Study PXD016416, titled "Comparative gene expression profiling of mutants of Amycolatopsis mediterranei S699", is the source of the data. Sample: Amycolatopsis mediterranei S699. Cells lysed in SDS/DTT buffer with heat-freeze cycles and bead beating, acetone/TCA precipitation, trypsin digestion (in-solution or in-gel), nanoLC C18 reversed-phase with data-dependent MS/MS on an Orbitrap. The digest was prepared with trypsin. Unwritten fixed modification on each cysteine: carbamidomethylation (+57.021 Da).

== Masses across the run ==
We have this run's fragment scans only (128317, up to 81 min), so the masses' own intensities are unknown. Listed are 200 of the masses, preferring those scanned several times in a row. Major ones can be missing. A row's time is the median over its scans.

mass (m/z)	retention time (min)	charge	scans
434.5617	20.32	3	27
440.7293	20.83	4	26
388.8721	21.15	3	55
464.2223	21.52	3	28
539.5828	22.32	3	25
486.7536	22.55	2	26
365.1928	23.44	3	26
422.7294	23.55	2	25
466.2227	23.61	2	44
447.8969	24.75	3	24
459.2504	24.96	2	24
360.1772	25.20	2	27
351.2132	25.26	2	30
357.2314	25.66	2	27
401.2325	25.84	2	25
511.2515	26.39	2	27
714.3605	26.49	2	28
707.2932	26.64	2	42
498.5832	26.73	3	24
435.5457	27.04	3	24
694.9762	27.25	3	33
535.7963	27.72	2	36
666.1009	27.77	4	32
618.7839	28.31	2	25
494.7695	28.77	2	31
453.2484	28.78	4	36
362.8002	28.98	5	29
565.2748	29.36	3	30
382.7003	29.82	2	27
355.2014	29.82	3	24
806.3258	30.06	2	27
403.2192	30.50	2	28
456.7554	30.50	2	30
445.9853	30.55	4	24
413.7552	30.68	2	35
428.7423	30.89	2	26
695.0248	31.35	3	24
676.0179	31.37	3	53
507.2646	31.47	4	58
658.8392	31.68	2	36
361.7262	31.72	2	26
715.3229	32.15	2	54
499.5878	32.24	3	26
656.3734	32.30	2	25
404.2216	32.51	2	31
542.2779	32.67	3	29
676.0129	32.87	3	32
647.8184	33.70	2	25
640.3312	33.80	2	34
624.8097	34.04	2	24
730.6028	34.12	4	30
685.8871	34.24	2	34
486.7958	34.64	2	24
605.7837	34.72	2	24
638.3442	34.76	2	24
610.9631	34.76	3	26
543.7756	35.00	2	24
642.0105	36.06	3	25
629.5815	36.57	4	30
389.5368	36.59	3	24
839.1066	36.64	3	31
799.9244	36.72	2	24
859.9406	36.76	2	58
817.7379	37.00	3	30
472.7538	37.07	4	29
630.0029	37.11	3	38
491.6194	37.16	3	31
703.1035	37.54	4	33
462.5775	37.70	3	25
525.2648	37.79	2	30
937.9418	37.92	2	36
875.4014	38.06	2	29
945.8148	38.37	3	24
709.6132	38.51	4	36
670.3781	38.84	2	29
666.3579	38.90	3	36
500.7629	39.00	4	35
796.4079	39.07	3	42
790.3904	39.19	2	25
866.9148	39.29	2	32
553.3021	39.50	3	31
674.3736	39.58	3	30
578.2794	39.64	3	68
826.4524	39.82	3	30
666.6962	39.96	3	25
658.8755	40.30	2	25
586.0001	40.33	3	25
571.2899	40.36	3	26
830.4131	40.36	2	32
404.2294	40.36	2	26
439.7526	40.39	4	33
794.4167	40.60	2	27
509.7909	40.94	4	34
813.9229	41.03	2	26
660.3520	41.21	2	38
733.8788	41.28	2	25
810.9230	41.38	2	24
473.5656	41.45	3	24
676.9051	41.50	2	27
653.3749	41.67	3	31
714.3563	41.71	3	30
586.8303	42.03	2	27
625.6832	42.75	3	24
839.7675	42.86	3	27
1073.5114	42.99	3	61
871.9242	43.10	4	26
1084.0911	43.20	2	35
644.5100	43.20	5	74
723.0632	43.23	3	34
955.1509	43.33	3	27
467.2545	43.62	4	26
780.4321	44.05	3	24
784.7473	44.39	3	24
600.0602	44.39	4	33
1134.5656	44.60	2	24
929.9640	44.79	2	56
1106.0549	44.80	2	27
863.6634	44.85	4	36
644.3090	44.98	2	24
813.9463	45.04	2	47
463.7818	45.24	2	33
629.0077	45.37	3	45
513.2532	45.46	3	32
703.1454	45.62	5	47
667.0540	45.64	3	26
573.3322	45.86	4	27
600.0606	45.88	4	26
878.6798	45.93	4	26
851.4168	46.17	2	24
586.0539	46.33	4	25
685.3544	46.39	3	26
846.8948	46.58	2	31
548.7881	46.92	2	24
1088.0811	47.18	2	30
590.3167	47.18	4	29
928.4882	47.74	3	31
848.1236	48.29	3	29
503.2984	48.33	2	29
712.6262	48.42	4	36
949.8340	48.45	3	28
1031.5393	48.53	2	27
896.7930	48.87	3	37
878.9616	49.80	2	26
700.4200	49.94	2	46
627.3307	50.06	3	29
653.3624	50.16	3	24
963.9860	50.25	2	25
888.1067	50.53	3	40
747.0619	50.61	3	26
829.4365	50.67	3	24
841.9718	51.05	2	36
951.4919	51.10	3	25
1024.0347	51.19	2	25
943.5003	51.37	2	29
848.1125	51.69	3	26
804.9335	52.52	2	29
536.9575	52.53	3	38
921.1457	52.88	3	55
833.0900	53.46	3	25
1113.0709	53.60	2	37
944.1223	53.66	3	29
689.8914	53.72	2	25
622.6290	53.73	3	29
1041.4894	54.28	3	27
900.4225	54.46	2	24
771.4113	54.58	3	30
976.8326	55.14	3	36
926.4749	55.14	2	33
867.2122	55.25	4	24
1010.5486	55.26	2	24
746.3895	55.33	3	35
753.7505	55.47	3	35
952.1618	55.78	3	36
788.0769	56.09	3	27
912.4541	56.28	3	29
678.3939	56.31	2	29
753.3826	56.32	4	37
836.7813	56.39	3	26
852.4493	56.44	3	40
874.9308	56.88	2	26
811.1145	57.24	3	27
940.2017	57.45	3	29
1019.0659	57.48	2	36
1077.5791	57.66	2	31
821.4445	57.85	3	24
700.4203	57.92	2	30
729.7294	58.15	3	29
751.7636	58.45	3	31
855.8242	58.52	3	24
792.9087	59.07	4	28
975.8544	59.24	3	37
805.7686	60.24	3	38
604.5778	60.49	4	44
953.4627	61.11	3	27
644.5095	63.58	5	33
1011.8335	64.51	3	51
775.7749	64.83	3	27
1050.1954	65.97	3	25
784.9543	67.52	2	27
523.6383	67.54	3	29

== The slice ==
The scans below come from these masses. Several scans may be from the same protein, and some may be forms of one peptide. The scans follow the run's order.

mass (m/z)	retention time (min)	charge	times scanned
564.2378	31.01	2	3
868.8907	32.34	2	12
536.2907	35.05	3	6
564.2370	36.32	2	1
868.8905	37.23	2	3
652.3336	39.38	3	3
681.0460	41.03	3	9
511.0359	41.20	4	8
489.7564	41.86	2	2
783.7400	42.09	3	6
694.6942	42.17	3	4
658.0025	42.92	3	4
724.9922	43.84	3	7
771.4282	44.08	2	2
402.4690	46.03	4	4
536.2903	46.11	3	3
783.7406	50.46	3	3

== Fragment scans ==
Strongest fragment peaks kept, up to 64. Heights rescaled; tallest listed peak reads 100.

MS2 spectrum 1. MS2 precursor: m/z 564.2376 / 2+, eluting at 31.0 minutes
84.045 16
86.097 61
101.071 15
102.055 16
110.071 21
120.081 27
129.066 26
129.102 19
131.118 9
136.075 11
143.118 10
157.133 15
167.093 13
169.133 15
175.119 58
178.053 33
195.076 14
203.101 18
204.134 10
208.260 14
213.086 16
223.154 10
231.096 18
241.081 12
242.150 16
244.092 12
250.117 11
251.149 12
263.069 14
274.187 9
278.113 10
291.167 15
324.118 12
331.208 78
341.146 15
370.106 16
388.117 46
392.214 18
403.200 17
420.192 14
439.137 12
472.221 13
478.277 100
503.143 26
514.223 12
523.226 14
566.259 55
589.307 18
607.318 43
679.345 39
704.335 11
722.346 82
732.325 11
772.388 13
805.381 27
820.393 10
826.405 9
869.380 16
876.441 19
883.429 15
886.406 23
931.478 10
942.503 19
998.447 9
Candidate: EEM[Oxidation]DEFGVR 99%
Source protein: Acetyl-CoA acetyltransferase (RAM_41655, A0A9R0UDH0)
Marked peaks:
84.045 16 E-H2O immonium
86.097 61 ?
101.071 15 ?
102.055 16 a1
110.071 21 ?
120.081 27 F immonium
129.066 26 ?
129.102 19 ?
131.118 9 ?
136.075 11 ?
143.118 10 ?
157.133 15 ?
167.093 13 ?
169.133 15 ?
175.119 58 y1
178.053 33 ?
195.076 14 ?
203.101 18 ?
204.134 10 ?
208.260 14 ?
213.086 16 ?
223.154 10 ?
231.096 18 a2
241.081 12 b2-H2O
242.150 16 ?
244.092 12 ?
250.117 11 ?
251.149 12 ?
263.069 14 int M[Oxidation]D
274.187 9 y2
278.113 10 ?
291.167 15 ?
324.118 12 ?
331.208 78 y3
341.146 15 ?
370.106 16 ?
388.117 46 b3-H2O
392.214 18 ?
403.200 17 ?
420.192 14 ?
439.137 12 ?
472.221 13 ?
478.277 100 y4
503.143 26 b4-H2O
514.223 12 ?
523.226 14 ?
566.259 55 ?
589.307 18 y5-H2O
607.318 43 y5
679.345 39 ?
704.335 11 y6-H2O
722.346 82 y6
732.325 11 ?
772.388 13 ?
805.381 27 y7-CH4SO
820.393 10 ?
826.405 9 ?
869.380 16 y7
876.441 19 ?
883.429 15 ?
886.406 23 ?
931.478 10 ?
942.503 19 ?
998.447 9 ?

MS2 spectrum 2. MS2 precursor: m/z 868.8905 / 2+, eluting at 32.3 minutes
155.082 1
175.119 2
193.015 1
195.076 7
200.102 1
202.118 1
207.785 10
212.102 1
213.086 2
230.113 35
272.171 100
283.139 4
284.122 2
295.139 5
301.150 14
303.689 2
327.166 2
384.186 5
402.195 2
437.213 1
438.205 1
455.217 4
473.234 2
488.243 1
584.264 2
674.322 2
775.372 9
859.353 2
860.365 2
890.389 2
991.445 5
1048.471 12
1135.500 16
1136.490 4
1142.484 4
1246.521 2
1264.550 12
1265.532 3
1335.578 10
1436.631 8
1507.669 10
Candidate: TQATAESGTDTWTDPR 99%
Source protein: Acetyl-CoA acetyltransferase (RAM_41655, A0A9R0UDH0)
Marked peaks:
155.082 1 ?
175.119 2 y1
193.015 1 ?
195.076 7 ?
200.102 1 int QA
202.118 1 a2
207.785 10 ?
212.102 1 b2-H2O
213.086 2 b2-NH3
230.113 35 b2
272.171 100 y2
283.139 4 b3-H2O
284.122 2 b3-NH3
295.139 5 ?
301.150 14 b3
303.689 2 ?
327.166 2 ?
384.186 5 b4-H2O
402.195 2 b4
437.213 1 ?
438.205 1 ?
455.217 4 b5-H2O
473.234 2 b5
488.243 1 y4
584.264 2 b6-H2O
674.322 2 y5
775.372 9 y6
859.353 2 ?
860.365 2 prec-NH3^2
890.389 2 y7
991.445 5 y8
1048.471 12 y9
1135.500 16 y10
1136.490 4 ?
1142.484 4 ?
1246.521 2 y11-H2O
1264.550 12 y11
1265.532 3 ?
1335.578 10 y12
1436.631 8 y13
1507.669 10 y14

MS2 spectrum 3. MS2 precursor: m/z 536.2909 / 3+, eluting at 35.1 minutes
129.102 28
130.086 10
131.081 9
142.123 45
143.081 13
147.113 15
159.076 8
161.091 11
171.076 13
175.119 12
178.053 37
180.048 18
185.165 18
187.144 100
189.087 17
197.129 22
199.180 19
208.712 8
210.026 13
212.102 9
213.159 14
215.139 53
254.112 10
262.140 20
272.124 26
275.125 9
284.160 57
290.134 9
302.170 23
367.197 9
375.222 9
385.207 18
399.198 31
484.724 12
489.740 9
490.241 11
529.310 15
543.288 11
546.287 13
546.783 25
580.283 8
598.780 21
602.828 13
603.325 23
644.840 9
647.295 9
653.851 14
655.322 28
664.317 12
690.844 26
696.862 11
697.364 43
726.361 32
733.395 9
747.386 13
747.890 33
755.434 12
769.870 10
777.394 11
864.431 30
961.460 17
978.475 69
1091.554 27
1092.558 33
Candidate: ITSTLINSLQHHDK 99%
Source protein: Acetyl-CoA acetyltransferase (RAM_41655, A0A9R0UDH0)
Marked peaks:
129.102 28 y1-H2O
130.086 10 y1-NH3
131.081 9 ?
142.123 45 ?
143.081 13 ?
147.113 15 y1
159.076 8 ?
161.091 11 int TS-CO
171.076 13 int TS-H2O
175.119 12 ?
178.053 37 ?
180.048 18 ?
185.165 18 ?
187.144 100 a2
189.087 17 int TS
197.129 22 b2-H2O
199.180 19 ?
208.712 8 ?
210.026 13 ?
212.102 9 ?
213.159 14 ?
215.139 53 b2
254.112 10 ?
262.140 20 y2
272.124 26 int TST-H2O
275.125 9 int HH
284.160 57 b3-H2O
290.134 9 int TST
302.170 23 b3
367.197 9 ?
375.222 9 ?
385.207 18 b4-H2O
399.198 31 y3
484.724 12 ?
489.740 9 y8^2
490.241 11 y8^2 13C
529.310 15 ?
543.288 11 ?
546.287 13 y9^2
546.783 25 ?
580.283 8 ?
598.780 21 ?
602.828 13 y10^2
603.325 23 ?
644.840 9 y11-NH3^2
647.295 9 y5-NH3
653.851 14 ?
655.322 28 ?
664.317 12 y5
690.844 26 ?
696.862 11 y12^2
697.364 43 ?
726.361 32 ?
733.395 9 ?
747.386 13 y13^2
747.890 33 ?
755.434 12 ?
769.870 10 ?
777.394 11 y6
864.431 30 y7
961.460 17 y8-NH3
978.475 69 y8
1091.554 27 y9
1092.558 33 y9 13C

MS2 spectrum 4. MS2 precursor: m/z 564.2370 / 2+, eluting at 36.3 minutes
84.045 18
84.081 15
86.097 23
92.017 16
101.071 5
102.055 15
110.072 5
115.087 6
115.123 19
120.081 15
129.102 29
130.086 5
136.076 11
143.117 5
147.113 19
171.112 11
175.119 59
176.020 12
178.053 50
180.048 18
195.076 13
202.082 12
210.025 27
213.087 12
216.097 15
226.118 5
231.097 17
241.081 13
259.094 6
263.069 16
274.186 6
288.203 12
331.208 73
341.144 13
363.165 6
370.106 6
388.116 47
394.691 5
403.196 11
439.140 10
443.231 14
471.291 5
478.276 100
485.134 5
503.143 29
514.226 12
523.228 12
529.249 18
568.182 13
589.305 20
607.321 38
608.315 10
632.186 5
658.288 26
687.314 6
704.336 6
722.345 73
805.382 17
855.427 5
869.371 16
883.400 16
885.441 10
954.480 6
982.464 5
Same precursor as scan 1, but 5 min later. Shared peaks include scan 1's y1, y2, y3, y4, y5, y6 and y7.
Candidate: EEM[Oxidation]DEFGVR 99%
Source protein: Acetyl-CoA acetyltransferase (RAM_41655, A0A9R0UDH0)
Marked peaks:
84.045 18 E-H2O immonium
84.081 15 ?
86.097 23 ?
92.017 16 ?
101.071 5 ?
102.055 15 a1
110.072 5 ?
115.087 6 ?
115.123 19 ?
120.081 15 F immonium
129.102 29 ?
130.086 5 ?
136.076 11 ?
143.117 5 ?
147.113 19 ?
171.112 11 ?
175.119 59 y1
176.020 12 ?
178.053 50 ?
180.048 18 ?
195.076 13 ?
202.082 12 ?
210.025 27 ?
213.087 12 ?
216.097 15 ?
226.118 5 ?
231.097 17 a2
241.081 13 b2-H2O
259.094 6 b2
263.069 16 int M[Oxidation]D
274.186 6 y2
288.203 12 ?
331.208 73 y3
341.144 13 ?
363.165 6 ?
370.106 6 ?
388.116 47 b3-H2O
394.691 5 ?
403.196 11 ?
439.140 10 ?
443.231 14 ?
471.291 5 ?
478.276 100 y4
485.134 5 ?
503.143 29 b4-H2O
514.226 12 ?
523.228 12 ?
529.249 18 ?
568.182 13 ?
589.305 20 y5-H2O
607.321 38 y5
608.315 10 ?
632.186 5 b5-H2O
658.288 26 ?
687.314 6 ?
704.336 6 y6-H2O
722.345 73 y6
805.382 17 y7-CH4SO
855.427 5 ?
869.371 16 y7
883.400 16 ?
885.441 10 ?
954.480 6 ?
982.464 5 ?

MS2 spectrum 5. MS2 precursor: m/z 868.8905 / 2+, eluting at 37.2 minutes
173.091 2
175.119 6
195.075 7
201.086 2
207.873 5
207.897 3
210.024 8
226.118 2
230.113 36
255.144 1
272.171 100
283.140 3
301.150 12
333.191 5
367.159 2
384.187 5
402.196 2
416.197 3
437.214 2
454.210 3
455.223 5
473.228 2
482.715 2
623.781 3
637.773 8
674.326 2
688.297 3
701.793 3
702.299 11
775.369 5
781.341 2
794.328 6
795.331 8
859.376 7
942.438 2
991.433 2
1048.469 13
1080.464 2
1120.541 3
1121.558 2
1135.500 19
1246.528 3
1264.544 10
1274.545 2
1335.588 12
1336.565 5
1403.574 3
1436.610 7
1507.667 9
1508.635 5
Same precursor as scan 2, but 5 min later. The peaks in common include that scan's y6, y8, y9, y10, y11, y12, y13 and y14.
Candidate: TQATAESGTDTWTDPR 99%
Source protein: Acetyl-CoA acetyltransferase (RAM_41655, A0A9R0UDH0)
Marked peaks:
173.091 2 int AT
175.119 6 y1
195.075 7 ?
201.086 2 int AE
207.873 5 ?
207.897 3 ?
210.024 8 ?
226.118 2 ?
230.113 36 b2
255.144 1 y2-NH3
272.171 100 y2
283.140 3 b3-H2O
301.150 12 b3
333.191 5 ?
367.159 2 ?
384.187 5 b4-H2O
402.196 2 b4
416.197 3 ?
437.214 2 ?
454.210 3 ?
455.223 5 b5-H2O
473.228 2 b5
482.715 2 ?
623.781 3 y11-H2O^2
637.773 8 ?
674.326 2 y5
688.297 3 ?
701.793 3 ?
702.299 11 ?
775.369 5 y6
781.341 2 ?
794.328 6 ?
795.331 8 ?
859.376 7 ?
942.438 2 ?
991.433 2 y8
1048.469 13 y9
1080.464 2 ?
1120.541 3 ?
1121.558 2 ?
1135.500 19 y10
1246.528 3 y11-H2O
1264.544 10 y11
1274.545 2 ?
1335.588 12 y12
1336.565 5 ?
1403.574 3 ?
1436.610 7 y13
1507.667 9 y14
1508.635 5 ?

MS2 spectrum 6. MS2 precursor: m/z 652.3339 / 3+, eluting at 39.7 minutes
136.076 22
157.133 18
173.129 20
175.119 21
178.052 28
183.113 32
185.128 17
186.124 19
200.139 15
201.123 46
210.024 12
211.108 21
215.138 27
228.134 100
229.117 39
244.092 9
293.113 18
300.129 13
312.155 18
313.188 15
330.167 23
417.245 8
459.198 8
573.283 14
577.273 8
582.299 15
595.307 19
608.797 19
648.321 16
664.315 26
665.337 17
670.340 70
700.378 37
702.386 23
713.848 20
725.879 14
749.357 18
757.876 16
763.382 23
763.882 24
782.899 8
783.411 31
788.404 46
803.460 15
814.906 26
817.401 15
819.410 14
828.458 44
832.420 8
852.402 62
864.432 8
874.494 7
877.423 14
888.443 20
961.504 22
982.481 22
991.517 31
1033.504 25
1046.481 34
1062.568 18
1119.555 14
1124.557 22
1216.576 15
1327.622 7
Candidate: LNVNGGAIAVGHPFGM[Oxidation]TGAR 90%
Source protein: Acetyl-CoA acetyltransferase (RAM_41655, A0A9R0UDH0)
Marked peaks:
136.076 22 ?
157.133 18 ?
173.129 20 ?
175.119 21 y1
178.052 28 ?
183.113 32 ?
185.128 17 ?
186.124 19 ?
200.139 15 a2
201.123 46 ?
210.024 12 ?
211.108 21 b2-NH3
215.138 27 ?
228.134 100 b2
229.117 39 ?
244.092 9 ?
293.113 18 ?
300.129 13 int NGGA
312.155 18 ?
313.188 15 int GAIA
330.167 23 ?
417.245 8 ?
459.198 8 ?
573.283 14 y11^2
577.273 8 ?
582.299 15 ?
595.307 19 ?
608.797 19 y12^2
648.321 16 ?
664.315 26 ?
665.337 17 y13^2
670.340 70 ?
700.378 37 ?
702.386 23 ?
713.848 20 ?
725.879 14 y16-CH4SO^2
749.357 18 y16-NH3^2
757.876 16 y16^2
763.382 23 ?
763.882 24 ?
782.899 8 y17-CH4SO^2
783.411 31 ?
788.404 46 y8-CH4SO
803.460 15 ?
814.906 26 y17^2
817.401 15 ?
819.410 14 ?
828.458 44 ?
832.420 8 ?
852.402 62 y8
864.432 8 y18^2
874.494 7 ?
877.423 14 ?
888.443 20 ?
961.504 22 ?
982.481 22 y10-CH4SO
991.517 31 ?
1033.504 25 ?
1046.481 34 y10
1062.568 18 ?
1119.555 14 ?
1124.557 22 ?
1216.576 15 y12
1327.622 7 ?
Probable second peptide in the scan: LDTVVVSSQHADGIDLER, 3+, precursor 652.00. Ions: b2 229.117, b3 330.167, y3 417.245, y7 817.401, y8 888.443, y12 1327.622

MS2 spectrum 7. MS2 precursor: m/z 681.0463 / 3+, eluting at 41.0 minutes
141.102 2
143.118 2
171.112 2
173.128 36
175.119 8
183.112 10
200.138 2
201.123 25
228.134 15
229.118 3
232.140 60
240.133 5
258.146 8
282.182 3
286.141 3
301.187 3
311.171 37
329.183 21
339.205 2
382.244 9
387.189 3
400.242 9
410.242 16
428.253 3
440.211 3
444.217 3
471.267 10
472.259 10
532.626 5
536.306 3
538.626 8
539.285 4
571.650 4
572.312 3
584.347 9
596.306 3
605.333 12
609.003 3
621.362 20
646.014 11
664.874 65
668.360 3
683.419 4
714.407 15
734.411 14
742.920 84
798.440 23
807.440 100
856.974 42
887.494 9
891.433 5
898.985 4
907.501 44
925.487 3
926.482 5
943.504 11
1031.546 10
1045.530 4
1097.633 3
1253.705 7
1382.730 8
Candidate: AGVTVEGVSGLKPVFRPDGR 99%
Source protein: Acetyl-CoA acetyltransferase (RAM_41655, A0A9R0UDH0)
Marked peaks:
141.102 2 ?
143.118 2 int GL-CO
171.112 2 int GL
173.128 36 int VT-CO
175.119 8 y1
183.112 10 int VT-H2O
200.138 2 a3
201.123 25 int VT
228.134 15 b3
229.118 3 int VE
232.140 60 y2
240.133 5 int GVT-H2O
258.146 8 int GVT
282.182 3 ?
286.141 3 int VEG
301.187 3 a4
311.171 37 b4-H2O
329.183 21 b4
339.205 2 ?
382.244 9 ?
387.189 3 int TVEG
400.242 9 ?
410.242 16 b5-H2O
428.253 3 b5
440.211 3 ?
444.217 3 y4
471.267 10 ?
472.259 10 y8^2
532.626 5 ?
536.306 3 y9^2
538.626 8 ?
539.285 4 b6-H2O
571.650 4 ?
572.312 3 ?
584.347 9 ?
596.306 3 b7-H2O
605.333 12 y17^3
609.003 3 ?
621.362 20 y11^2
646.014 11 ?
664.874 65 y12^2
668.360 3 ?
683.419 4 ?
714.407 15 y13^2
734.411 14 y14-NH3^2
742.920 84 y14^2
798.440 23 y15-H2O^2
807.440 100 y15^2
856.974 42 y16^2
887.494 9 ?
891.433 5 ?
898.985 4 y17-NH3^2
907.501 44 y17^2
925.487 3 ?
926.482 5 y8-NH3
943.504 11 y8
1031.546 10 ?
1045.530 4 ?
1097.633 3 ?
1253.705 7 ?
1382.730 8 ?

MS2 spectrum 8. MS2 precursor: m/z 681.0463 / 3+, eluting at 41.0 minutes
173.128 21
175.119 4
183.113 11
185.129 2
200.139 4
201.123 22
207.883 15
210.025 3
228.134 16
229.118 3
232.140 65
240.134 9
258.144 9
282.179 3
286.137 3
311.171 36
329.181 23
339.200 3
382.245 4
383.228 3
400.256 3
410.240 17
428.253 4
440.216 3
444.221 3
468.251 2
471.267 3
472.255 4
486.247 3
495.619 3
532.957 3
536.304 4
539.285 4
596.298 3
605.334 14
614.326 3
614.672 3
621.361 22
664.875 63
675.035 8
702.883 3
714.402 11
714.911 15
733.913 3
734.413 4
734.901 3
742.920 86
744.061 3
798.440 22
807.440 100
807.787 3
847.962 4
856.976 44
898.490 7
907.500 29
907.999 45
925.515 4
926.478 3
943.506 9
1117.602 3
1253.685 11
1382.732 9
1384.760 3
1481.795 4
The same precursor as scan 7 and at about the same time. Shared peaks include that scan's y11^2, y12^2, y13^2, y14^2, y15^2, y16^2, y17^2 and y17^3.
Candidate: AGVTVEGVSGLKPVFRPDGR 99%
Source protein: Acetyl-CoA acetyltransferase (RAM_41655, A0A9R0UDH0)
Marked peaks:
173.128 21 int VT-CO
175.119 4 y1
183.113 11 int VT-H2O
185.129 2 ?
200.139 4 a3
201.123 22 int VT
207.883 15 ?
210.025 3 ?
228.134 16 b3
229.118 3 int VE
232.140 65 y2
240.134 9 int GVT-H2O
258.144 9 int GVT
282.179 3 ?
286.137 3 int VEG
311.171 36 b4-H2O
329.181 23 b4
339.200 3 ?
382.245 4 ?
383.228 3 ?
400.256 3 a5
410.240 17 b5-H2O
428.253 4 b5
440.216 3 ?
444.221 3 y4
468.251 2 ?
471.267 3 ?
472.255 4 y8^2
486.247 3 ?
495.619 3 ?
532.957 3 ?
536.304 4 y9^2
539.285 4 b6-H2O
596.298 3 b7-H2O
605.334 14 y17^3
614.326 3 ?
614.672 3 ?
621.361 22 y11^2
664.875 63 y12^2
675.035 8 prec-H2O^3
702.883 3 ?
714.402 11 y13^2
714.911 15 ?
733.913 3 y14-H2O^2
734.413 4 y14-NH3^2
734.901 3 ?
742.920 86 y14^2
744.061 3 ?
798.440 22 y15-H2O^2
807.440 100 y15^2
807.787 3 ?
847.962 4 y16-H2O^2
856.976 44 y16^2
898.490 7 y17-H2O^2
907.500 29 y17^2
907.999 45 y17^2 13C
925.515 4 ?
926.478 3 y8-NH3
943.506 9 y8
1117.602 3 ?
1253.685 11 ?
1382.732 9 ?
1384.760 3 ?
1481.795 4 ?

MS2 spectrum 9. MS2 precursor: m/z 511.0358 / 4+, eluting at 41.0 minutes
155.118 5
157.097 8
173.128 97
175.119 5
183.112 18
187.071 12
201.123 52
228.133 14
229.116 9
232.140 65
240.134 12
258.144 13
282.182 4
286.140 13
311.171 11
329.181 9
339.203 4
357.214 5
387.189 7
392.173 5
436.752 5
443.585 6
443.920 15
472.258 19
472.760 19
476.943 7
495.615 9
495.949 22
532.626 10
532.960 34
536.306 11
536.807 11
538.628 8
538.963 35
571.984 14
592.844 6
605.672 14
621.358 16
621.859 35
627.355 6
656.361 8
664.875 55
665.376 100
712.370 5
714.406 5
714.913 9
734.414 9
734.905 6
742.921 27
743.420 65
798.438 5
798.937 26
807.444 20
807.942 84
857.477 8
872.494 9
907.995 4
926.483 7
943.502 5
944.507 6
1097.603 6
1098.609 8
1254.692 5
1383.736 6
Same neutral mass as scan 7, at another charge and at about the same time. The peaks in common include scan 7's y8, y8^2, y9^2, y11^2, y12^2, y13^2, y14^2 and y15^2.
Candidate: AGVTVEGVSGLKPVFRPDGR 99%
Source protein: Acetyl-CoA acetyltransferase (RAM_41655, A0A9R0UDH0)
Marked peaks:
155.118 5 ?
157.097 8 ?
173.128 97 ?
175.119 5 y1
183.112 18 ?
187.071 12 ?
201.123 52 ?
228.133 14 b3
229.116 9 ?
232.140 65 y2
240.134 12 int GVT-H2O
258.144 13 int GVT
282.182 4 ?
286.140 13 int VEG
311.171 11 b4-H2O
329.181 9 b4
339.203 4 ?
357.214 5 int GVTV
387.189 7 int TVEG
392.173 5 ?
436.752 5 ?
443.585 6 y12^3
443.920 15 ?
472.258 19 y8^2
472.760 19 y8^2 13C
476.943 7 ?
495.615 9 y14^3
495.949 22 ?
532.626 10 ?
532.960 34 ?
536.306 11 y9^2
536.807 11 y9^2 13C
538.628 8 y15^3
538.963 35 ?
571.984 14 ?
592.844 6 y10^2
605.672 14 ?
621.358 16 y11^2
621.859 35 ?
627.355 6 ?
656.361 8 y12-NH3^2
664.875 55 y12^2
665.376 100 ?
712.370 5 ?
714.406 5 y13^2
714.913 9 ?
734.414 9 ?
734.905 6 ?
742.921 27 y14^2
743.420 65 ?
798.438 5 y15-H2O^2
798.937 26 ?
807.444 20 y15^2
807.942 84 ?
857.477 8 ?
872.494 9 ?
907.995 4 ?
926.483 7 y8-NH3
943.502 5 y8
944.507 6 y8 13C
1097.603 6 ?
1098.609 8 b12
1254.692 5 ?
1383.736 6 ?

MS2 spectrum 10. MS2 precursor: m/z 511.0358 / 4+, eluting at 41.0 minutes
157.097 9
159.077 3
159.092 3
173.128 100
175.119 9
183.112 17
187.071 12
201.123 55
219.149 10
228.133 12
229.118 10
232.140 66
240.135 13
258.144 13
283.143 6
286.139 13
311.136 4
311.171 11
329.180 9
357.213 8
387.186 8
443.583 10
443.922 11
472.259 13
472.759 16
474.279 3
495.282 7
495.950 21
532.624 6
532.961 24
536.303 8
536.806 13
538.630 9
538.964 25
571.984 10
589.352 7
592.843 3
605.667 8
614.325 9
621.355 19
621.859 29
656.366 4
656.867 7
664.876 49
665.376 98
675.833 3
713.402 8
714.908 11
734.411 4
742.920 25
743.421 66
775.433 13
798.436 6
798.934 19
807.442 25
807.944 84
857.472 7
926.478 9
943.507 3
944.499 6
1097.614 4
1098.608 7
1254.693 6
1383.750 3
The same precursor as scan 9 and at about the same time. Shared peaks include that scan's y9^2, y10^2, y11^2, y12^2, y12^3, y14^2, y15^2 and y15^3.
Candidate: AGVTVEGVSGLKPVFRPDGR 99%
Source protein: Acetyl-CoA acetyltransferase (RAM_41655, A0A9R0UDH0)
Marked peaks:
157.097 9 ?
159.077 3 ?
159.092 3 ?
173.128 100 ?
175.119 9 y1
183.112 17 ?
187.071 12 ?
201.123 55 ?
219.149 10 ?
228.133 12 b3
229.118 10 ?
232.140 66 y2
240.135 13 int GVT-H2O
258.144 13 int GVT
283.143 6 ?
286.139 13 int VEG
311.136 4 ?
311.171 11 b4-H2O
329.180 9 b4
357.213 8 int GVTV
387.186 8 int TVEG
443.583 10 y12^3
443.922 11 y12^3 13C
472.259 13 y8^2
472.759 16 ?
474.279 3 ?
495.282 7 ?
495.950 21 ?
532.624 6 ?
532.961 24 ?
536.303 8 y9^2
536.806 13 ?
538.630 9 y15^3
538.964 25 ?
571.984 10 ?
589.352 7 ?
592.843 3 y10^2
605.667 8 ?
614.325 9 ?
621.355 19 y11^2
621.859 29 y11^2 13C
656.366 4 y12-NH3^2
656.867 7 ?
664.876 49 y12^2
665.376 98 ?
675.833 3 ?
713.402 8 ?
714.908 11 ?
734.411 4 y14-NH3^2
742.920 25 y14^2
743.421 66 ?
775.433 13 ?
798.436 6 y15-H2O^2
798.934 19 y15-NH3^2
807.442 25 y15^2
807.944 84 ?
857.472 7 ?
926.478 9 y8-NH3
943.507 3 y8
944.499 6 ?
1097.614 4 ?
1098.608 7 b12
1254.693 6 ?
1383.750 3 ?

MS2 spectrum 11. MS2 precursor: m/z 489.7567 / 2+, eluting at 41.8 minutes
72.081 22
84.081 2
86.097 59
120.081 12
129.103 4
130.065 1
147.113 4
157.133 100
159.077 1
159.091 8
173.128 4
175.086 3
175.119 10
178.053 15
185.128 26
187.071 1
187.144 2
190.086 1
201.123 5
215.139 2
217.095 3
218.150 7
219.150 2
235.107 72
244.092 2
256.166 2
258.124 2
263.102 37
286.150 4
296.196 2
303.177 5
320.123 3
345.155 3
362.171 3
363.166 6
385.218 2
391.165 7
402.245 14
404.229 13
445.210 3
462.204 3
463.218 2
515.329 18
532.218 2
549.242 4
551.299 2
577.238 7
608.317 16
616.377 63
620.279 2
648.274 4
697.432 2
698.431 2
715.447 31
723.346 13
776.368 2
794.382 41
Candidate: AIADGFWAK 99%
Source protein: Acetyl-CoA acetyltransferase (RAM_41655, A0A9R0UDH0)
Marked peaks:
72.081 22 ?
84.081 2 K-NH3 immonium
86.097 59 L/I immonium
120.081 12 F immonium
129.103 4 y1-H2O
130.065 1 ?
147.113 4 y1
157.133 100 a2
159.077 1 int AD-CO
159.091 8 W immonium
173.128 4 ?
175.086 3 ?
175.119 10 ?
178.053 15 ?
185.128 26 b2
187.071 1 int AD
187.144 2 ?
190.086 1 ?
201.123 5 y2-NH3
215.139 2 ?
217.095 3 ?
218.150 7 y2
219.150 2 ?
235.107 72 ?
244.092 2 int ADG
256.166 2 b3
258.124 2 int WA
263.102 37 ?
286.150 4 ?
296.196 2 ?
303.177 5 ?
320.123 3 int DGF
345.155 3 ?
362.171 3 ?
363.166 6 ?
385.218 2 ?
391.165 7 ?
402.245 14 ?
404.229 13 y3
445.210 3 ?
462.204 3 ?
463.218 2 ?
515.329 18 ?
532.218 2 ?
549.242 4 ?
551.299 2 y4
577.238 7 ?
608.317 16 y5
616.377 63 ?
620.279 2 ?
648.274 4 ?
697.432 2 ?
698.431 2 ?
715.447 31 ?
723.346 13 y6
776.368 2 y7-H2O
794.382 41 y7
Probable second peptide in the scan: DFVTLVQR, 2+, precursor 489.27. Ions: y1 175.119, b2 263.102, y2 303.177, b3 362.171, y3 402.245, b4 463.218, y4 515.329, y5 616.377, y6 715.447

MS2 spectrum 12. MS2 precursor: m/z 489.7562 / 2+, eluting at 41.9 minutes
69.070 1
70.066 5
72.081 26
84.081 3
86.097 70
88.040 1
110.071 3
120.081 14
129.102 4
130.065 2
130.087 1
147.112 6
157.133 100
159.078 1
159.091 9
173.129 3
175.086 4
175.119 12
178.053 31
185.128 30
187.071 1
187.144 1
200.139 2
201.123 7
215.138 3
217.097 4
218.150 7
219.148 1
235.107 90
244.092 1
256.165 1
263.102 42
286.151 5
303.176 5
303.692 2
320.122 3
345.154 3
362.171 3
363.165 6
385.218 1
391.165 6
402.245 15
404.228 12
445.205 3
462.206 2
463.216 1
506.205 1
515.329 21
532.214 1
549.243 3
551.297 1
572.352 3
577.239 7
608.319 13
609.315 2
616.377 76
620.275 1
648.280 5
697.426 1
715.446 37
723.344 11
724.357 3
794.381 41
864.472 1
Same precursor as scan 11 and at about the same time. Recurring here: that scan's b3, y1, y2, y3, y4, y5, y6 and y7.
Candidate: AIADGFWAK 99%
Source protein: Acetyl-CoA acetyltransferase (RAM_41655, A0A9R0UDH0)
Marked peaks:
69.070 1 ?
70.066 5 ?
72.081 26 ?
84.081 3 K-NH3 immonium
86.097 70 L/I immonium
88.040 1 D immonium
110.071 3 ?
120.081 14 F immonium
129.102 4 y1-H2O
130.065 2 ?
130.087 1 y1-NH3
147.112 6 y1
157.133 100 a2
159.078 1 ?
159.091 9 W immonium
173.129 3 ?
175.086 4 ?
175.119 12 ?
178.053 31 ?
185.128 30 b2
187.071 1 int AD
187.144 1 ?
200.139 2 y2-H2O
201.123 7 y2-NH3
215.138 3 ?
217.097 4 ?
218.150 7 y2
219.148 1 ?
235.107 90 ?
244.092 1 int ADG
256.165 1 b3
263.102 42 ?
286.151 5 ?
303.176 5 ?
303.692 2 ?
320.122 3 int DGF
345.154 3 ?
362.171 3 ?
363.165 6 ?
385.218 1 ?
391.165 6 ?
402.245 15 ?
404.228 12 y3
445.205 3 ?
462.206 2 ?
463.216 1 ?
506.205 1 int DGFW
515.329 21 ?
532.214 1 ?
549.243 3 ?
551.297 1 y4
572.352 3 ?
577.239 7 ?
608.319 13 y5
609.315 2 ?
616.377 76 ?
620.275 1 ?
648.280 5 ?
697.426 1 ?
715.446 37 ?
723.344 11 y6
724.357 3 ?
794.381 41 y7
864.472 1 ?
Probable second peptide in the scan: DFVTLVQR, 2+, precursor 489.27. Ions: y1 175.119, b2 263.102, y2 303.176, b3 362.171, y3 402.245, b4 463.216, y4 515.329, y5 616.377, y6 715.446

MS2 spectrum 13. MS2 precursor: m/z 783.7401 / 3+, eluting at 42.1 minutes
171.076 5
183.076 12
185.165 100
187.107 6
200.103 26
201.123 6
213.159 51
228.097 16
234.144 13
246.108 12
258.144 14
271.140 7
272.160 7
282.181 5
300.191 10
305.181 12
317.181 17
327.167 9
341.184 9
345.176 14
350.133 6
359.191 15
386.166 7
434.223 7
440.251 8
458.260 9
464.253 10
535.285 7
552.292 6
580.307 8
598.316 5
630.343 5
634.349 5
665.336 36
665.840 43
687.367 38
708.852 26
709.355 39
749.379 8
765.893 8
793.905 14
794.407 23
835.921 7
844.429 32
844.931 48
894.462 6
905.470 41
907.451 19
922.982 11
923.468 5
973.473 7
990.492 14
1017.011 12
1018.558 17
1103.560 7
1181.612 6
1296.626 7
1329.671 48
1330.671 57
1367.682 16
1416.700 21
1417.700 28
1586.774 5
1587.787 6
Candidate: unassigned

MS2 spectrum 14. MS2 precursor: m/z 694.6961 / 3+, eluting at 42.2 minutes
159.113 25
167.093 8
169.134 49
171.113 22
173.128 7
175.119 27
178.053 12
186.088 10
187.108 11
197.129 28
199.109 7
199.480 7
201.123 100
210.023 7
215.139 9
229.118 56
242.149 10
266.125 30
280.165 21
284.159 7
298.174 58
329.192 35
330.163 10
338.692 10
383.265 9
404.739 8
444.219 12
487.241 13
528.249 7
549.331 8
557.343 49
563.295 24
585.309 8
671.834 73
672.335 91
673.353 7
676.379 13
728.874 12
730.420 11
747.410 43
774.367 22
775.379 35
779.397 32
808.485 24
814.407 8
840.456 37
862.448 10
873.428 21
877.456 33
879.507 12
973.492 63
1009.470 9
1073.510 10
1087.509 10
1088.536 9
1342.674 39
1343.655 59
Candidate: DITPVTLPDGTVVSKDDGPR 90%
Source protein: Acetyl-CoA acetyltransferase (RAM_41655, A0A9R0UDH0)
Marked peaks:
159.113 25 ?
167.093 8 ?
169.134 49 ?
171.113 22 ?
173.128 7 ?
175.119 27 y1
178.053 12 ?
186.088 10 ?
187.108 11 ?
197.129 28 ?
199.109 7 ?
199.480 7 ?
201.123 100 a2
210.023 7 ?
215.139 9 ?
229.118 56 b2
242.149 10 ?
266.125 30 ?
280.165 21 int TPV-H2O
284.159 7 ?
298.174 58 int TPV
329.192 35 y3
330.163 10 b3
338.692 10 ?
383.265 9 ?
404.739 8 ?
444.219 12 y4
487.241 13 ?
528.249 7 ?
549.331 8 ?
557.343 49 ?
563.295 24 ?
585.309 8 ?
671.834 73 y13^2
672.335 91 y13^2 13C
673.353 7 ?
676.379 13 ?
728.874 12 ?
730.420 11 ?
747.410 43 ?
774.367 22 y7
775.379 35 ?
779.397 32 ?
808.485 24 ?
814.407 8 ?
840.456 37 ?
862.448 10 ?
873.428 21 y8
877.456 33 b17^2
879.507 12 ?
973.492 63 ?
1009.470 9 ?
1073.510 10 ?
1087.509 10 ?
1088.536 9 ?
1342.674 39 y13
1343.655 59 ?

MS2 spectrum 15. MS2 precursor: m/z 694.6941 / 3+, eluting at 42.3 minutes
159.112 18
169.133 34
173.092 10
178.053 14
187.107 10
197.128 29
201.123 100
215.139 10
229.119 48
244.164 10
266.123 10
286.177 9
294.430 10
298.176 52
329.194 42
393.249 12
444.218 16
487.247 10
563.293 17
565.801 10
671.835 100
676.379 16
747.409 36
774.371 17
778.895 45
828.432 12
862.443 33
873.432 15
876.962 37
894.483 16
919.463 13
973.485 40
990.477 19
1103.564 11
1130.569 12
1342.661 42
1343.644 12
The same precursor as scan 14 and at about the same time. The peaks in common include that scan's b2, y3, y4, y7, y8, y13 and y13^2.
Candidate: DITPVTLPDGTVVSKDDGPR 99%
Source protein: Acetyl-CoA acetyltransferase (RAM_41655, A0A9R0UDH0)
Marked peaks:
159.112 18 int VS-CO
169.133 34 int PV-CO
173.092 10 ?
178.053 14 ?
187.107 10 int VS
197.128 29 int PV
201.123 100 a2
215.139 10 int IT
229.119 48 b2
244.164 10 ?
266.123 10 ?
286.177 9 int VVS
294.430 10 ?
298.176 52 int TPV
329.194 42 y3
393.249 12 ?
444.218 16 y4
487.247 10 ?
563.293 17 ?
565.801 10 y11^2
671.835 100 y13^2
676.379 16 ?
747.409 36 ?
774.371 17 y7
778.895 45 y15^2
828.432 12 y16^2
862.443 33 ?
873.432 15 y8
876.962 37 y17^2
894.483 16 ?
919.463 13 ?
973.485 40 ?
990.477 19 ?
1103.564 11 ?
1130.569 12 y11
1342.661 42 y13
1343.644 12 ?

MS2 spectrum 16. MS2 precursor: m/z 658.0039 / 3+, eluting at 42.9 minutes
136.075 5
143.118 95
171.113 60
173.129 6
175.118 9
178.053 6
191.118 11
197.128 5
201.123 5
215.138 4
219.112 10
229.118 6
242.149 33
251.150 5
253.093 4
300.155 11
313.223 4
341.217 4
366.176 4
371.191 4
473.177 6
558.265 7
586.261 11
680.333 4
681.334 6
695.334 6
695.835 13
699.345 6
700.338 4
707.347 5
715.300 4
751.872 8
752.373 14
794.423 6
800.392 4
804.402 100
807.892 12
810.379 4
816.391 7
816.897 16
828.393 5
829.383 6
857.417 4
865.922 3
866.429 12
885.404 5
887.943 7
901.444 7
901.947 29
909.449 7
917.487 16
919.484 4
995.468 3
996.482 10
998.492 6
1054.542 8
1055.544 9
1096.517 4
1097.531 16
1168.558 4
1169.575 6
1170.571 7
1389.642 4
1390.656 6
Candidate: AVAVELGYDHLPGCTITR 99%
Source protein: Acetyl-CoA acetyltransferase (RAM_41655, A0A9R0UDH0)
Marked peaks:
136.075 5 Y immonium
143.118 95 a2
171.113 60 b2
173.129 6 ?
175.118 9 y1
178.053 6 ?
191.118 11 ?
197.128 5 int TI-H2O
201.123 5 int VE-CO
215.138 4 int TI
219.112 10 ?
229.118 6 int VE
242.149 33 b3
251.150 5 int HL
253.093 4 int DH
300.155 11 int AVE
313.223 4 a4
341.217 4 b4
366.176 4 int DHL
371.191 4 ?
473.177 6 int GYDH
558.265 7 ?
586.261 11 ?
680.333 4 ?
681.334 6 ?
695.334 6 y12^2
695.835 13 ?
699.345 6 ?
700.338 4 ?
707.347 5 y6
715.300 4 ?
751.872 8 y13^2
752.373 14 y13^2 13C
794.423 6 ?
800.392 4 ?
804.402 100 y7
807.892 12 ?
810.379 4 ?
816.391 7 y14^2
816.897 16 ?
828.393 5 ?
829.383 6 ?
857.417 4 y15-NH3^2
865.922 3 y15^2
866.429 12 ?
885.404 5 ?
887.943 7 ?
901.444 7 y16^2
901.947 29 ?
909.449 7 ?
917.487 16 y8
919.484 4 ?
995.468 3 ?
996.482 10 ?
998.492 6 ?
1054.542 8 y9
1055.544 9 y9 13C
1096.517 4 ?
1097.531 16 ?
1168.558 4 ?
1169.575 6 y10
1170.571 7 y10 13C
1389.642 4 y12
1390.656 6 y12 13C

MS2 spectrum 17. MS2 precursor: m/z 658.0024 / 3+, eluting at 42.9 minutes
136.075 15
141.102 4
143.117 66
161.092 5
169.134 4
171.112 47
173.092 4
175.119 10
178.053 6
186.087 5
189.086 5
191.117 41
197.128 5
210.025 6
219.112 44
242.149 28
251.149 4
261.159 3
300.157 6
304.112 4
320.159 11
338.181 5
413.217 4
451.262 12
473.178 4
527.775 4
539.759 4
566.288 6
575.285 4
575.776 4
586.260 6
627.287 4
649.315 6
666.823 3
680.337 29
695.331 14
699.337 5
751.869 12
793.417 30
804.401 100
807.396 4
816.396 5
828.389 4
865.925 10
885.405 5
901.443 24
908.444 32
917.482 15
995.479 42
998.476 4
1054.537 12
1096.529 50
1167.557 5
Same precursor as scan 16 and at about the same time. Shared peaks include scan 16's y7, y8, y9, y12^2, y13^2, y14^2, y15^2 and y16^2.
Candidate: AVAVELGYDHLPGCTITR 99%
Source protein: Acetyl-CoA acetyltransferase (RAM_41655, A0A9R0UDH0)
Marked peaks:
136.075 15 Y immonium
141.102 4 ?
143.117 66 a2
161.092 5 ?
169.134 4 ?
171.112 47 b2
173.092 4 ?
175.119 10 y1
178.053 6 ?
186.087 5 ?
189.086 5 ?
191.117 41 ?
197.128 5 ?
210.025 6 ?
219.112 44 ?
242.149 28 b3
251.149 4 int HL
261.159 3 ?
300.157 6 ?
304.112 4 ?
320.159 11 ?
338.181 5 ?
413.217 4 ?
451.262 12 ?
473.178 4 int GYDH
527.775 4 y9^2
539.759 4 ?
566.288 6 ?
575.285 4 ?
575.776 4 ?
586.260 6 ?
627.287 4 ?
649.315 6 ?
666.823 3 y11^2
680.337 29 ?
695.331 14 y12^2
699.337 5 ?
751.869 12 y13^2
793.417 30 ?
804.401 100 y7
807.396 4 y14-H2O^2
816.396 5 y14^2
828.389 4 ?
865.925 10 y15^2
885.405 5 ?
901.443 24 y16^2
908.444 32 ?
917.482 15 y8
995.479 42 ?
998.476 4 ?
1054.537 12 y9
1096.529 50 ?
1167.557 5 ?
Probable second peptide in the scan: FATSDLNDLYR, 2+, precursor 657.82. Ions: b2 219.112, b3 320.159, y2 338.181, y3 451.262, y4 566.288, y5 680.337, y6 793.417, y7 908.444, y8 995.479, y9 1096.529, y10 1167.557

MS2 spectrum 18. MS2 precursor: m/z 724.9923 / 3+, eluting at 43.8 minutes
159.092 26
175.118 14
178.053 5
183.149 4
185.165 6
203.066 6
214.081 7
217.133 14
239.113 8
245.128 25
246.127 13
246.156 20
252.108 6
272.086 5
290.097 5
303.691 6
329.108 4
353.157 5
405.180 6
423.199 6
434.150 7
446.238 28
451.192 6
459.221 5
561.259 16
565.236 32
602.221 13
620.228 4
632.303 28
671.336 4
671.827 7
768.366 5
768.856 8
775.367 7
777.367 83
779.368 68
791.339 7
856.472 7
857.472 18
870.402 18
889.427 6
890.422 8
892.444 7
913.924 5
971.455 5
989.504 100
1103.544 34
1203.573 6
Candidate: GSSDSWPDTHNPLFADAEAR 99%
Source protein: Acetyl-CoA acetyltransferase (RAM_41655, A0A9R0UDH0)
Marked peaks:
159.092 26 W immonium
175.118 14 y1
178.053 5 ?
183.149 4 ?
185.165 6 ?
203.066 6 int SD
214.081 7 b3-H2O
217.133 14 ?
239.113 8 int TH
245.128 25 ?
246.127 13 ?
246.156 20 y2
252.108 6 int HN
272.086 5 int SSD-H2O
290.097 5 int SSD
303.691 6 ?
329.108 4 b4-H2O
353.157 5 int THN
405.180 6 ?
423.199 6 ?
434.150 7 b5
446.238 28 y4
451.192 6 int PDTH
459.221 5 ?
561.259 16 y5
565.236 32 int PDTHN
602.221 13 b6-H2O
620.228 4 b6
632.303 28 y6
671.336 4 y12^2
671.827 7 ?
768.366 5 y14-H2O^2
768.856 8 y14-NH3^2
775.367 7 ?
777.367 83 y14^2
779.368 68 y7
791.339 7 ?
856.472 7 ?
857.472 18 ?
870.402 18 y15^2
889.427 6 ?
890.422 8 ?
892.444 7 y8
913.924 5 y16^2
971.455 5 y17^2
989.504 100 y9
1103.544 34 y10
1203.573 6 ?

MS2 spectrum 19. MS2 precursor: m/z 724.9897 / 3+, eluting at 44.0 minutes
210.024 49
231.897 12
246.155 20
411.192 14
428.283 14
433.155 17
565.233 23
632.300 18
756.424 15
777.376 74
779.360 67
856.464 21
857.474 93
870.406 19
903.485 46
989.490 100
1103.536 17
The same precursor as scan 18 and at about the same time. The peaks in common include scan 18's y2, y6, y7, y9, y10, y14^2 and y15^2.
Candidate: GSSDSWPDTHNPLFADAEAR 90%
Source protein: Acetyl-CoA acetyltransferase (RAM_41655, A0A9R0UDH0)
Marked peaks:
210.024 49 ?
231.897 12 ?
246.155 20 y2
411.192 14 ?
428.283 14 ?
433.155 17 ?
565.233 23 int PDTHN
632.300 18 y6
756.424 15 ?
777.376 74 y14^2
779.360 67 y7
856.464 21 ?
857.474 93 ?
870.406 19 y15^2
903.485 46 ?
989.490 100 y9
1103.536 17 y10

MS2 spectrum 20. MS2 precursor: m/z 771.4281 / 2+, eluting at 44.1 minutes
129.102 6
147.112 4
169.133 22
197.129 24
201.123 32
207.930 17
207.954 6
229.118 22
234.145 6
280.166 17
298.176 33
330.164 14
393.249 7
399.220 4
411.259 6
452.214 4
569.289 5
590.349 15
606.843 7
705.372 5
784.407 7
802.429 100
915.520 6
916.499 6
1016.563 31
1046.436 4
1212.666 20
Relative to scan 15, the neutral mass is about 540.22 Da lighter. The peaks in common include that scan's b2. Moved by the same mass, divided by the ion's charge: scan 15's y7 to 234.145 (y2 here), y11 to 590.349 (y6 here), y13 to 802.429 (y8 here), y17^2 to 606.843 (y12^2 here).
Candidate: DITPVTLPDGTVVSK 99%
Source protein: Acetyl-CoA acetyltransferase (RAM_41655, A0A9R0UDH0)
Marked peaks:
129.102 6 y1-H2O
147.112 4 y1
169.133 22 int PV-CO
197.129 24 int PV
201.123 32 a2
207.930 17 ?
207.954 6 ?
229.118 22 b2
234.145 6 y2
280.166 17 int TPV-H2O
298.176 33 int TPV
330.164 14 b3
393.249 7 ?
399.220 4 int TPVT
411.259 6 int ITPV
452.214 4 ?
569.289 5 int PDGTVV
590.349 15 y6
606.843 7 y12^2
705.372 5 y7
784.407 7 y8-H2O
802.429 100 y8
915.520 6 y9
916.499 6 ?
1016.563 31 y10
1046.436 4 ?
1212.666 20 y12

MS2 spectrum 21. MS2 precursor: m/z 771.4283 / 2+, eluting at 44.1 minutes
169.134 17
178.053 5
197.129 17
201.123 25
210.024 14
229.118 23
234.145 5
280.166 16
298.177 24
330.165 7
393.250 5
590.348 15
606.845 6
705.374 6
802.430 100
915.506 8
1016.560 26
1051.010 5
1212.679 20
The same precursor as scan 20 and at about the same time. Recurring here: that scan's y2, y6, y7, y8, y9, y10, y12 and y12^2.
Candidate: DITPVTLPDGTVVSK 99%
Source protein: Acetyl-CoA acetyltransferase (RAM_41655, A0A9R0UDH0)
Marked peaks:
169.134 17 int PV-CO
178.053 5 ?
197.129 17 int PV
201.123 25 a2
210.024 14 ?
229.118 23 b2
234.145 5 y2
280.166 16 int TPV-H2O
298.177 24 int TPV
330.165 7 b3
393.250 5 ?
590.348 15 y6
606.845 6 y12^2
705.374 6 y7
802.430 100 y8
915.506 8 y9
1016.560 26 y10
1051.010 5 ?
1212.679 20 y12

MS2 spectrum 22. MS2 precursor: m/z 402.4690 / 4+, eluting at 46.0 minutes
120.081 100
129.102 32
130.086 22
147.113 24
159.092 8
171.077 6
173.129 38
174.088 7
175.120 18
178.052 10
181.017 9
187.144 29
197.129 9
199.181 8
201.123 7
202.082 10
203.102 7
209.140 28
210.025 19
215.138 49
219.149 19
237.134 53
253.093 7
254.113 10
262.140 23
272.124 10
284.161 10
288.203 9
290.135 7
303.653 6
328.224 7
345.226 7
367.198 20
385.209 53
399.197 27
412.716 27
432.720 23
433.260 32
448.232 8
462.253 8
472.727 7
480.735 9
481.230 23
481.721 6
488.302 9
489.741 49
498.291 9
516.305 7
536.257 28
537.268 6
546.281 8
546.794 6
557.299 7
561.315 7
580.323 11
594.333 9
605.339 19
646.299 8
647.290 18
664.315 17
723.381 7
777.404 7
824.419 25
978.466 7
Same neutral mass as scan 3, in a different charge state, but 11 min later. Shared peaks include that scan's y1, y2, y3, y5, y6, y8, y8^2 and y9^2.
Candidate: ITSTLINSLQHHDK 99%
Source protein: Acetyl-CoA acetyltransferase (RAM_41655, A0A9R0UDH0)
Marked peaks:
120.081 100 ?
129.102 32 y1-H2O
130.086 22 y1-NH3
147.113 24 y1
159.092 8 ?
171.077 6 ?
173.129 38 int SL-CO
174.088 7 int NS-CO
175.120 18 ?
178.052 10 ?
181.017 9 ?
187.144 29 a2
197.129 9 b2-H2O
199.181 8 ?
201.123 7 int SL
202.082 10 int NS
203.102 7 ?
209.140 28 ?
210.025 19 ?
215.138 49 b2
219.149 19 ?
237.134 53 ?
253.093 7 int HD
254.113 10 ?
262.140 23 y2
272.124 10 int TST-H2O
284.161 10 b3-H2O
288.203 9 ?
290.135 7 int TST
303.653 6 ?
328.224 7 int TLI
345.226 7 ?
367.198 20 ?
385.209 53 b4-H2O
399.197 27 y3
412.716 27 ?
432.720 23 y7^2
433.260 32 ?
448.232 8 ?
462.253 8 ?
472.727 7 ?
480.735 9 y8-H2O^2
481.230 23 y8-NH3^2
481.721 6 ?
488.302 9 ?
489.741 49 y8^2
498.291 9 b5-H2O
516.305 7 b5
536.257 28 y4
537.268 6 y9-H2O^2
546.281 8 y9^2
546.794 6 ?
557.299 7 ?
561.315 7 ?
580.323 11 ?
594.333 9 ?
605.339 19 ?
646.299 8 y5-H2O
647.290 18 y5-NH3
664.315 17 y5
723.381 7 ?
777.404 7 y6
824.419 25 ?
978.466 7 y8

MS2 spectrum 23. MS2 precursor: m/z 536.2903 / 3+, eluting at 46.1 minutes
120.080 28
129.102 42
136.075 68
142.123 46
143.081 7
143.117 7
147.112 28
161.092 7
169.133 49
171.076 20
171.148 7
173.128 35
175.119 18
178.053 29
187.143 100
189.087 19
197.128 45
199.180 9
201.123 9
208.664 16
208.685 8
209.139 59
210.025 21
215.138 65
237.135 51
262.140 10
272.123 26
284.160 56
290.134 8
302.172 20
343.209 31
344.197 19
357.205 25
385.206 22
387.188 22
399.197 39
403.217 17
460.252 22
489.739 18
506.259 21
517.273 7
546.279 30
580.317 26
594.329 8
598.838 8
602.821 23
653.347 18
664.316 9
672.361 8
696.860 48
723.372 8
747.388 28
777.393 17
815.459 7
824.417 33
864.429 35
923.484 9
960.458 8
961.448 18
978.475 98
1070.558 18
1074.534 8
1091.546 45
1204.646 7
The same precursor as scan 3, but 11 min later. Recurring here: scan 3's y7, y8, y8^2, y9, y9^2, y10^2, y12^2 and y13^2.
Candidate: ITSTLINSLQHHDK 99%
Source protein: Acetyl-CoA acetyltransferase (RAM_41655, A0A9R0UDH0)
Marked peaks:
120.080 28 ?
129.102 42 y1-H2O
136.075 68 ?
142.123 46 ?
143.081 7 ?
143.117 7 ?
147.112 28 y1
161.092 7 int TS-CO
169.133 49 ?
171.076 20 int TS-H2O
171.148 7 ?
173.128 35 int SL-CO
175.119 18 ?
178.053 29 ?
187.143 100 a2
189.087 19 int TS
197.128 45 b2-H2O
199.180 9 ?
201.123 9 int SL
208.664 16 ?
208.685 8 ?
209.139 59 ?
210.025 21 ?
215.138 65 b2
237.135 51 ?
262.140 10 y2
272.123 26 int TST-H2O
284.160 56 b3-H2O
290.134 8 int TST
302.172 20 b3
343.209 31 ?
344.197 19 ?
357.205 25 ?
385.206 22 b4-H2O
387.188 22 ?
399.197 39 y3
403.217 17 b4
460.252 22 ?
489.739 18 y8^2
506.259 21 ?
517.273 7 ?
546.279 30 y9^2
580.317 26 ?
594.329 8 ?
598.838 8 ?
602.821 23 y10^2
653.347 18 y11^2
664.316 9 y5
672.361 8 ?
696.860 48 y12^2
723.372 8 ?
747.388 28 y13^2
777.393 17 y6
815.459 7 ?
824.417 33 ?
864.429 35 y7
923.484 9 ?
960.458 8 y8-H2O
961.448 18 y8-NH3
978.475 98 y8
1070.558 18 ?
1074.534 8 y9-NH3
1091.546 45 y9
1204.646 7 y10

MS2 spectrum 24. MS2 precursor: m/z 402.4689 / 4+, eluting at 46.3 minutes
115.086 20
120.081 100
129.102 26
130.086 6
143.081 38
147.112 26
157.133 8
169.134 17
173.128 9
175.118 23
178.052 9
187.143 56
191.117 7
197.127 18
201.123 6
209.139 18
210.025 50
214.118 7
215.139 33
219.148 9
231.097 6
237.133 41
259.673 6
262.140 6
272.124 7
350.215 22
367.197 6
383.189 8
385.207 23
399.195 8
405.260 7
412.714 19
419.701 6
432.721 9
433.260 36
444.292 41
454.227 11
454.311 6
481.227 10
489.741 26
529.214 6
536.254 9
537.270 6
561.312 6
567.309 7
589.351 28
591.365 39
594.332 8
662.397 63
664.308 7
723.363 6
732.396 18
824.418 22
Same precursor as scan 22 and at about the same time. Shared peaks include that scan's b2, y1, y2, y3, y4, y5, y7^2 and y8^2.
Candidate: ITSTLINSLQHHDK 99%
Source protein: Acetyl-CoA acetyltransferase (RAM_41655, A0A9R0UDH0)
Marked peaks:
115.086 20 ?
120.081 100 ?
129.102 26 y1-H2O
130.086 6 y1-NH3
143.081 38 ?
147.112 26 y1
157.133 8 ?
169.134 17 ?
173.128 9 ?
175.118 23 ?
178.052 9 ?
187.143 56 a2
191.117 7 ?
197.127 18 b2-H2O
201.123 6 ?
209.139 18 ?
210.025 50 ?
214.118 7 ?
215.139 33 b2
219.148 9 ?
231.097 6 ?
237.133 41 ?
259.673 6 ?
262.140 6 y2
272.124 7 ?
350.215 22 ?
367.197 6 ?
383.189 8 ?
385.207 23 b4-H2O
399.195 8 y3
405.260 7 ?
412.714 19 ?
419.701 6 ?
432.721 9 y7^2
433.260 36 ?
444.292 41 ?
454.227 11 ?
454.311 6 ?
481.227 10 y8-NH3^2
489.741 26 y8^2
529.214 6 ?
536.254 9 y4
537.270 6 y9-H2O^2
561.312 6 ?
567.309 7 ?
589.351 28 ?
591.365 39 ?
594.332 8 ?
662.397 63 ?
664.308 7 y5
723.363 6 ?
732.396 18 ?
824.418 22 ?

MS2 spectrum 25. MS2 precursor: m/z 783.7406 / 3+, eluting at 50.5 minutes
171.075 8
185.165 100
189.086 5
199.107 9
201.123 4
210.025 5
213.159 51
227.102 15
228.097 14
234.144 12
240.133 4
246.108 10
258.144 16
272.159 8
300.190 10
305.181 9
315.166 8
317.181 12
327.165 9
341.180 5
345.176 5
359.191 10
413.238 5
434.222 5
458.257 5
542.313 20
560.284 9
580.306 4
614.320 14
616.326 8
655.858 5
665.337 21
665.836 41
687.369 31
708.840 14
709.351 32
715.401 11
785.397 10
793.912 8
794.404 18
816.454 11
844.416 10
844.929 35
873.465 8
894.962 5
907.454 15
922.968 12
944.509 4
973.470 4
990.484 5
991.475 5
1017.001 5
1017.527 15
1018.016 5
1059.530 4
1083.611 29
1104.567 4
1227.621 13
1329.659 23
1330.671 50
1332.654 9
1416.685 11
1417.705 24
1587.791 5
Candidate: unassigned

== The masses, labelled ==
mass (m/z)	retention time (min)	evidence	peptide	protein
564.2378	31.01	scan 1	EEM[Oxidation]DEFGVR	Acetyl-CoA acetyltransferase (A0A9R0UDH0)
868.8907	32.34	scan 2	TQATAESGTDTWTDPR	Acetyl-CoA acetyltransferase (A0A9R0UDH0)
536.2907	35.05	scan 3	ITSTLINSLQHHDK	Acetyl-CoA acetyltransferase (A0A9R0UDH0)
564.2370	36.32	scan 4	EEM[Oxidation]DEFGVR	Acetyl-CoA acetyltransferase (A0A9R0UDH0)
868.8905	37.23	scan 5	TQATAESGTDTWTDPR	Acetyl-CoA acetyltransferase (A0A9R0UDH0)
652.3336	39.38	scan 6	LNVNGGAIAVGHPFGM[Oxidation]TGAR	Acetyl-CoA acetyltransferase (A0A9R0UDH0)
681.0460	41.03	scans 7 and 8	AGVTVEGVSGLKPVFRPDGR	Acetyl-CoA acetyltransferase (A0A9R0UDH0)
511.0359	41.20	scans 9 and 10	AGVTVEGVSGLKPVFRPDGR	Acetyl-CoA acetyltransferase (A0A9R0UDH0)
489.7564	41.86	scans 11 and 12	AIADGFWAK	Acetyl-CoA acetyltransferase (A0A9R0UDH0)
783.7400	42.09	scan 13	no label	-
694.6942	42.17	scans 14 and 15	DITPVTLPDGTVVSKDDGPR	Acetyl-CoA acetyltransferase (A0A9R0UDH0)
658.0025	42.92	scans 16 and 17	AVAVELGYDHLPGCTITR	Acetyl-CoA acetyltransferase (A0A9R0UDH0)
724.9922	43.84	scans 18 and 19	GSSDSWPDTHNPLFADAEAR	Acetyl-CoA acetyltransferase (A0A9R0UDH0)
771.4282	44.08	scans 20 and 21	DITPVTLPDGTVVSK	Acetyl-CoA acetyltransferase (A0A9R0UDH0)
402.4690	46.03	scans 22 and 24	ITSTLINSLQHHDK	Acetyl-CoA acetyltransferase (A0A9R0UDH0)
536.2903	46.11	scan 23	ITSTLINSLQHHDK	Acetyl-CoA acetyltransferase (A0A9R0UDH0)
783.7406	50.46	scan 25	no label	-

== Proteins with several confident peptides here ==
- Scans 1, 2, 3, 4, 5, 6, 7, 8, 9, 10, 11, 12, 14, 15, 16, 17, 18, 19, 20, 21, 22, 23 and 24: 10 peptides of Acetyl-CoA acetyltransferase (RAM_41655, A0A9R0UDH0). These scans cover residues 71-88, 126-161, 189-197, 205-253 and 350-383 of its 406 residues.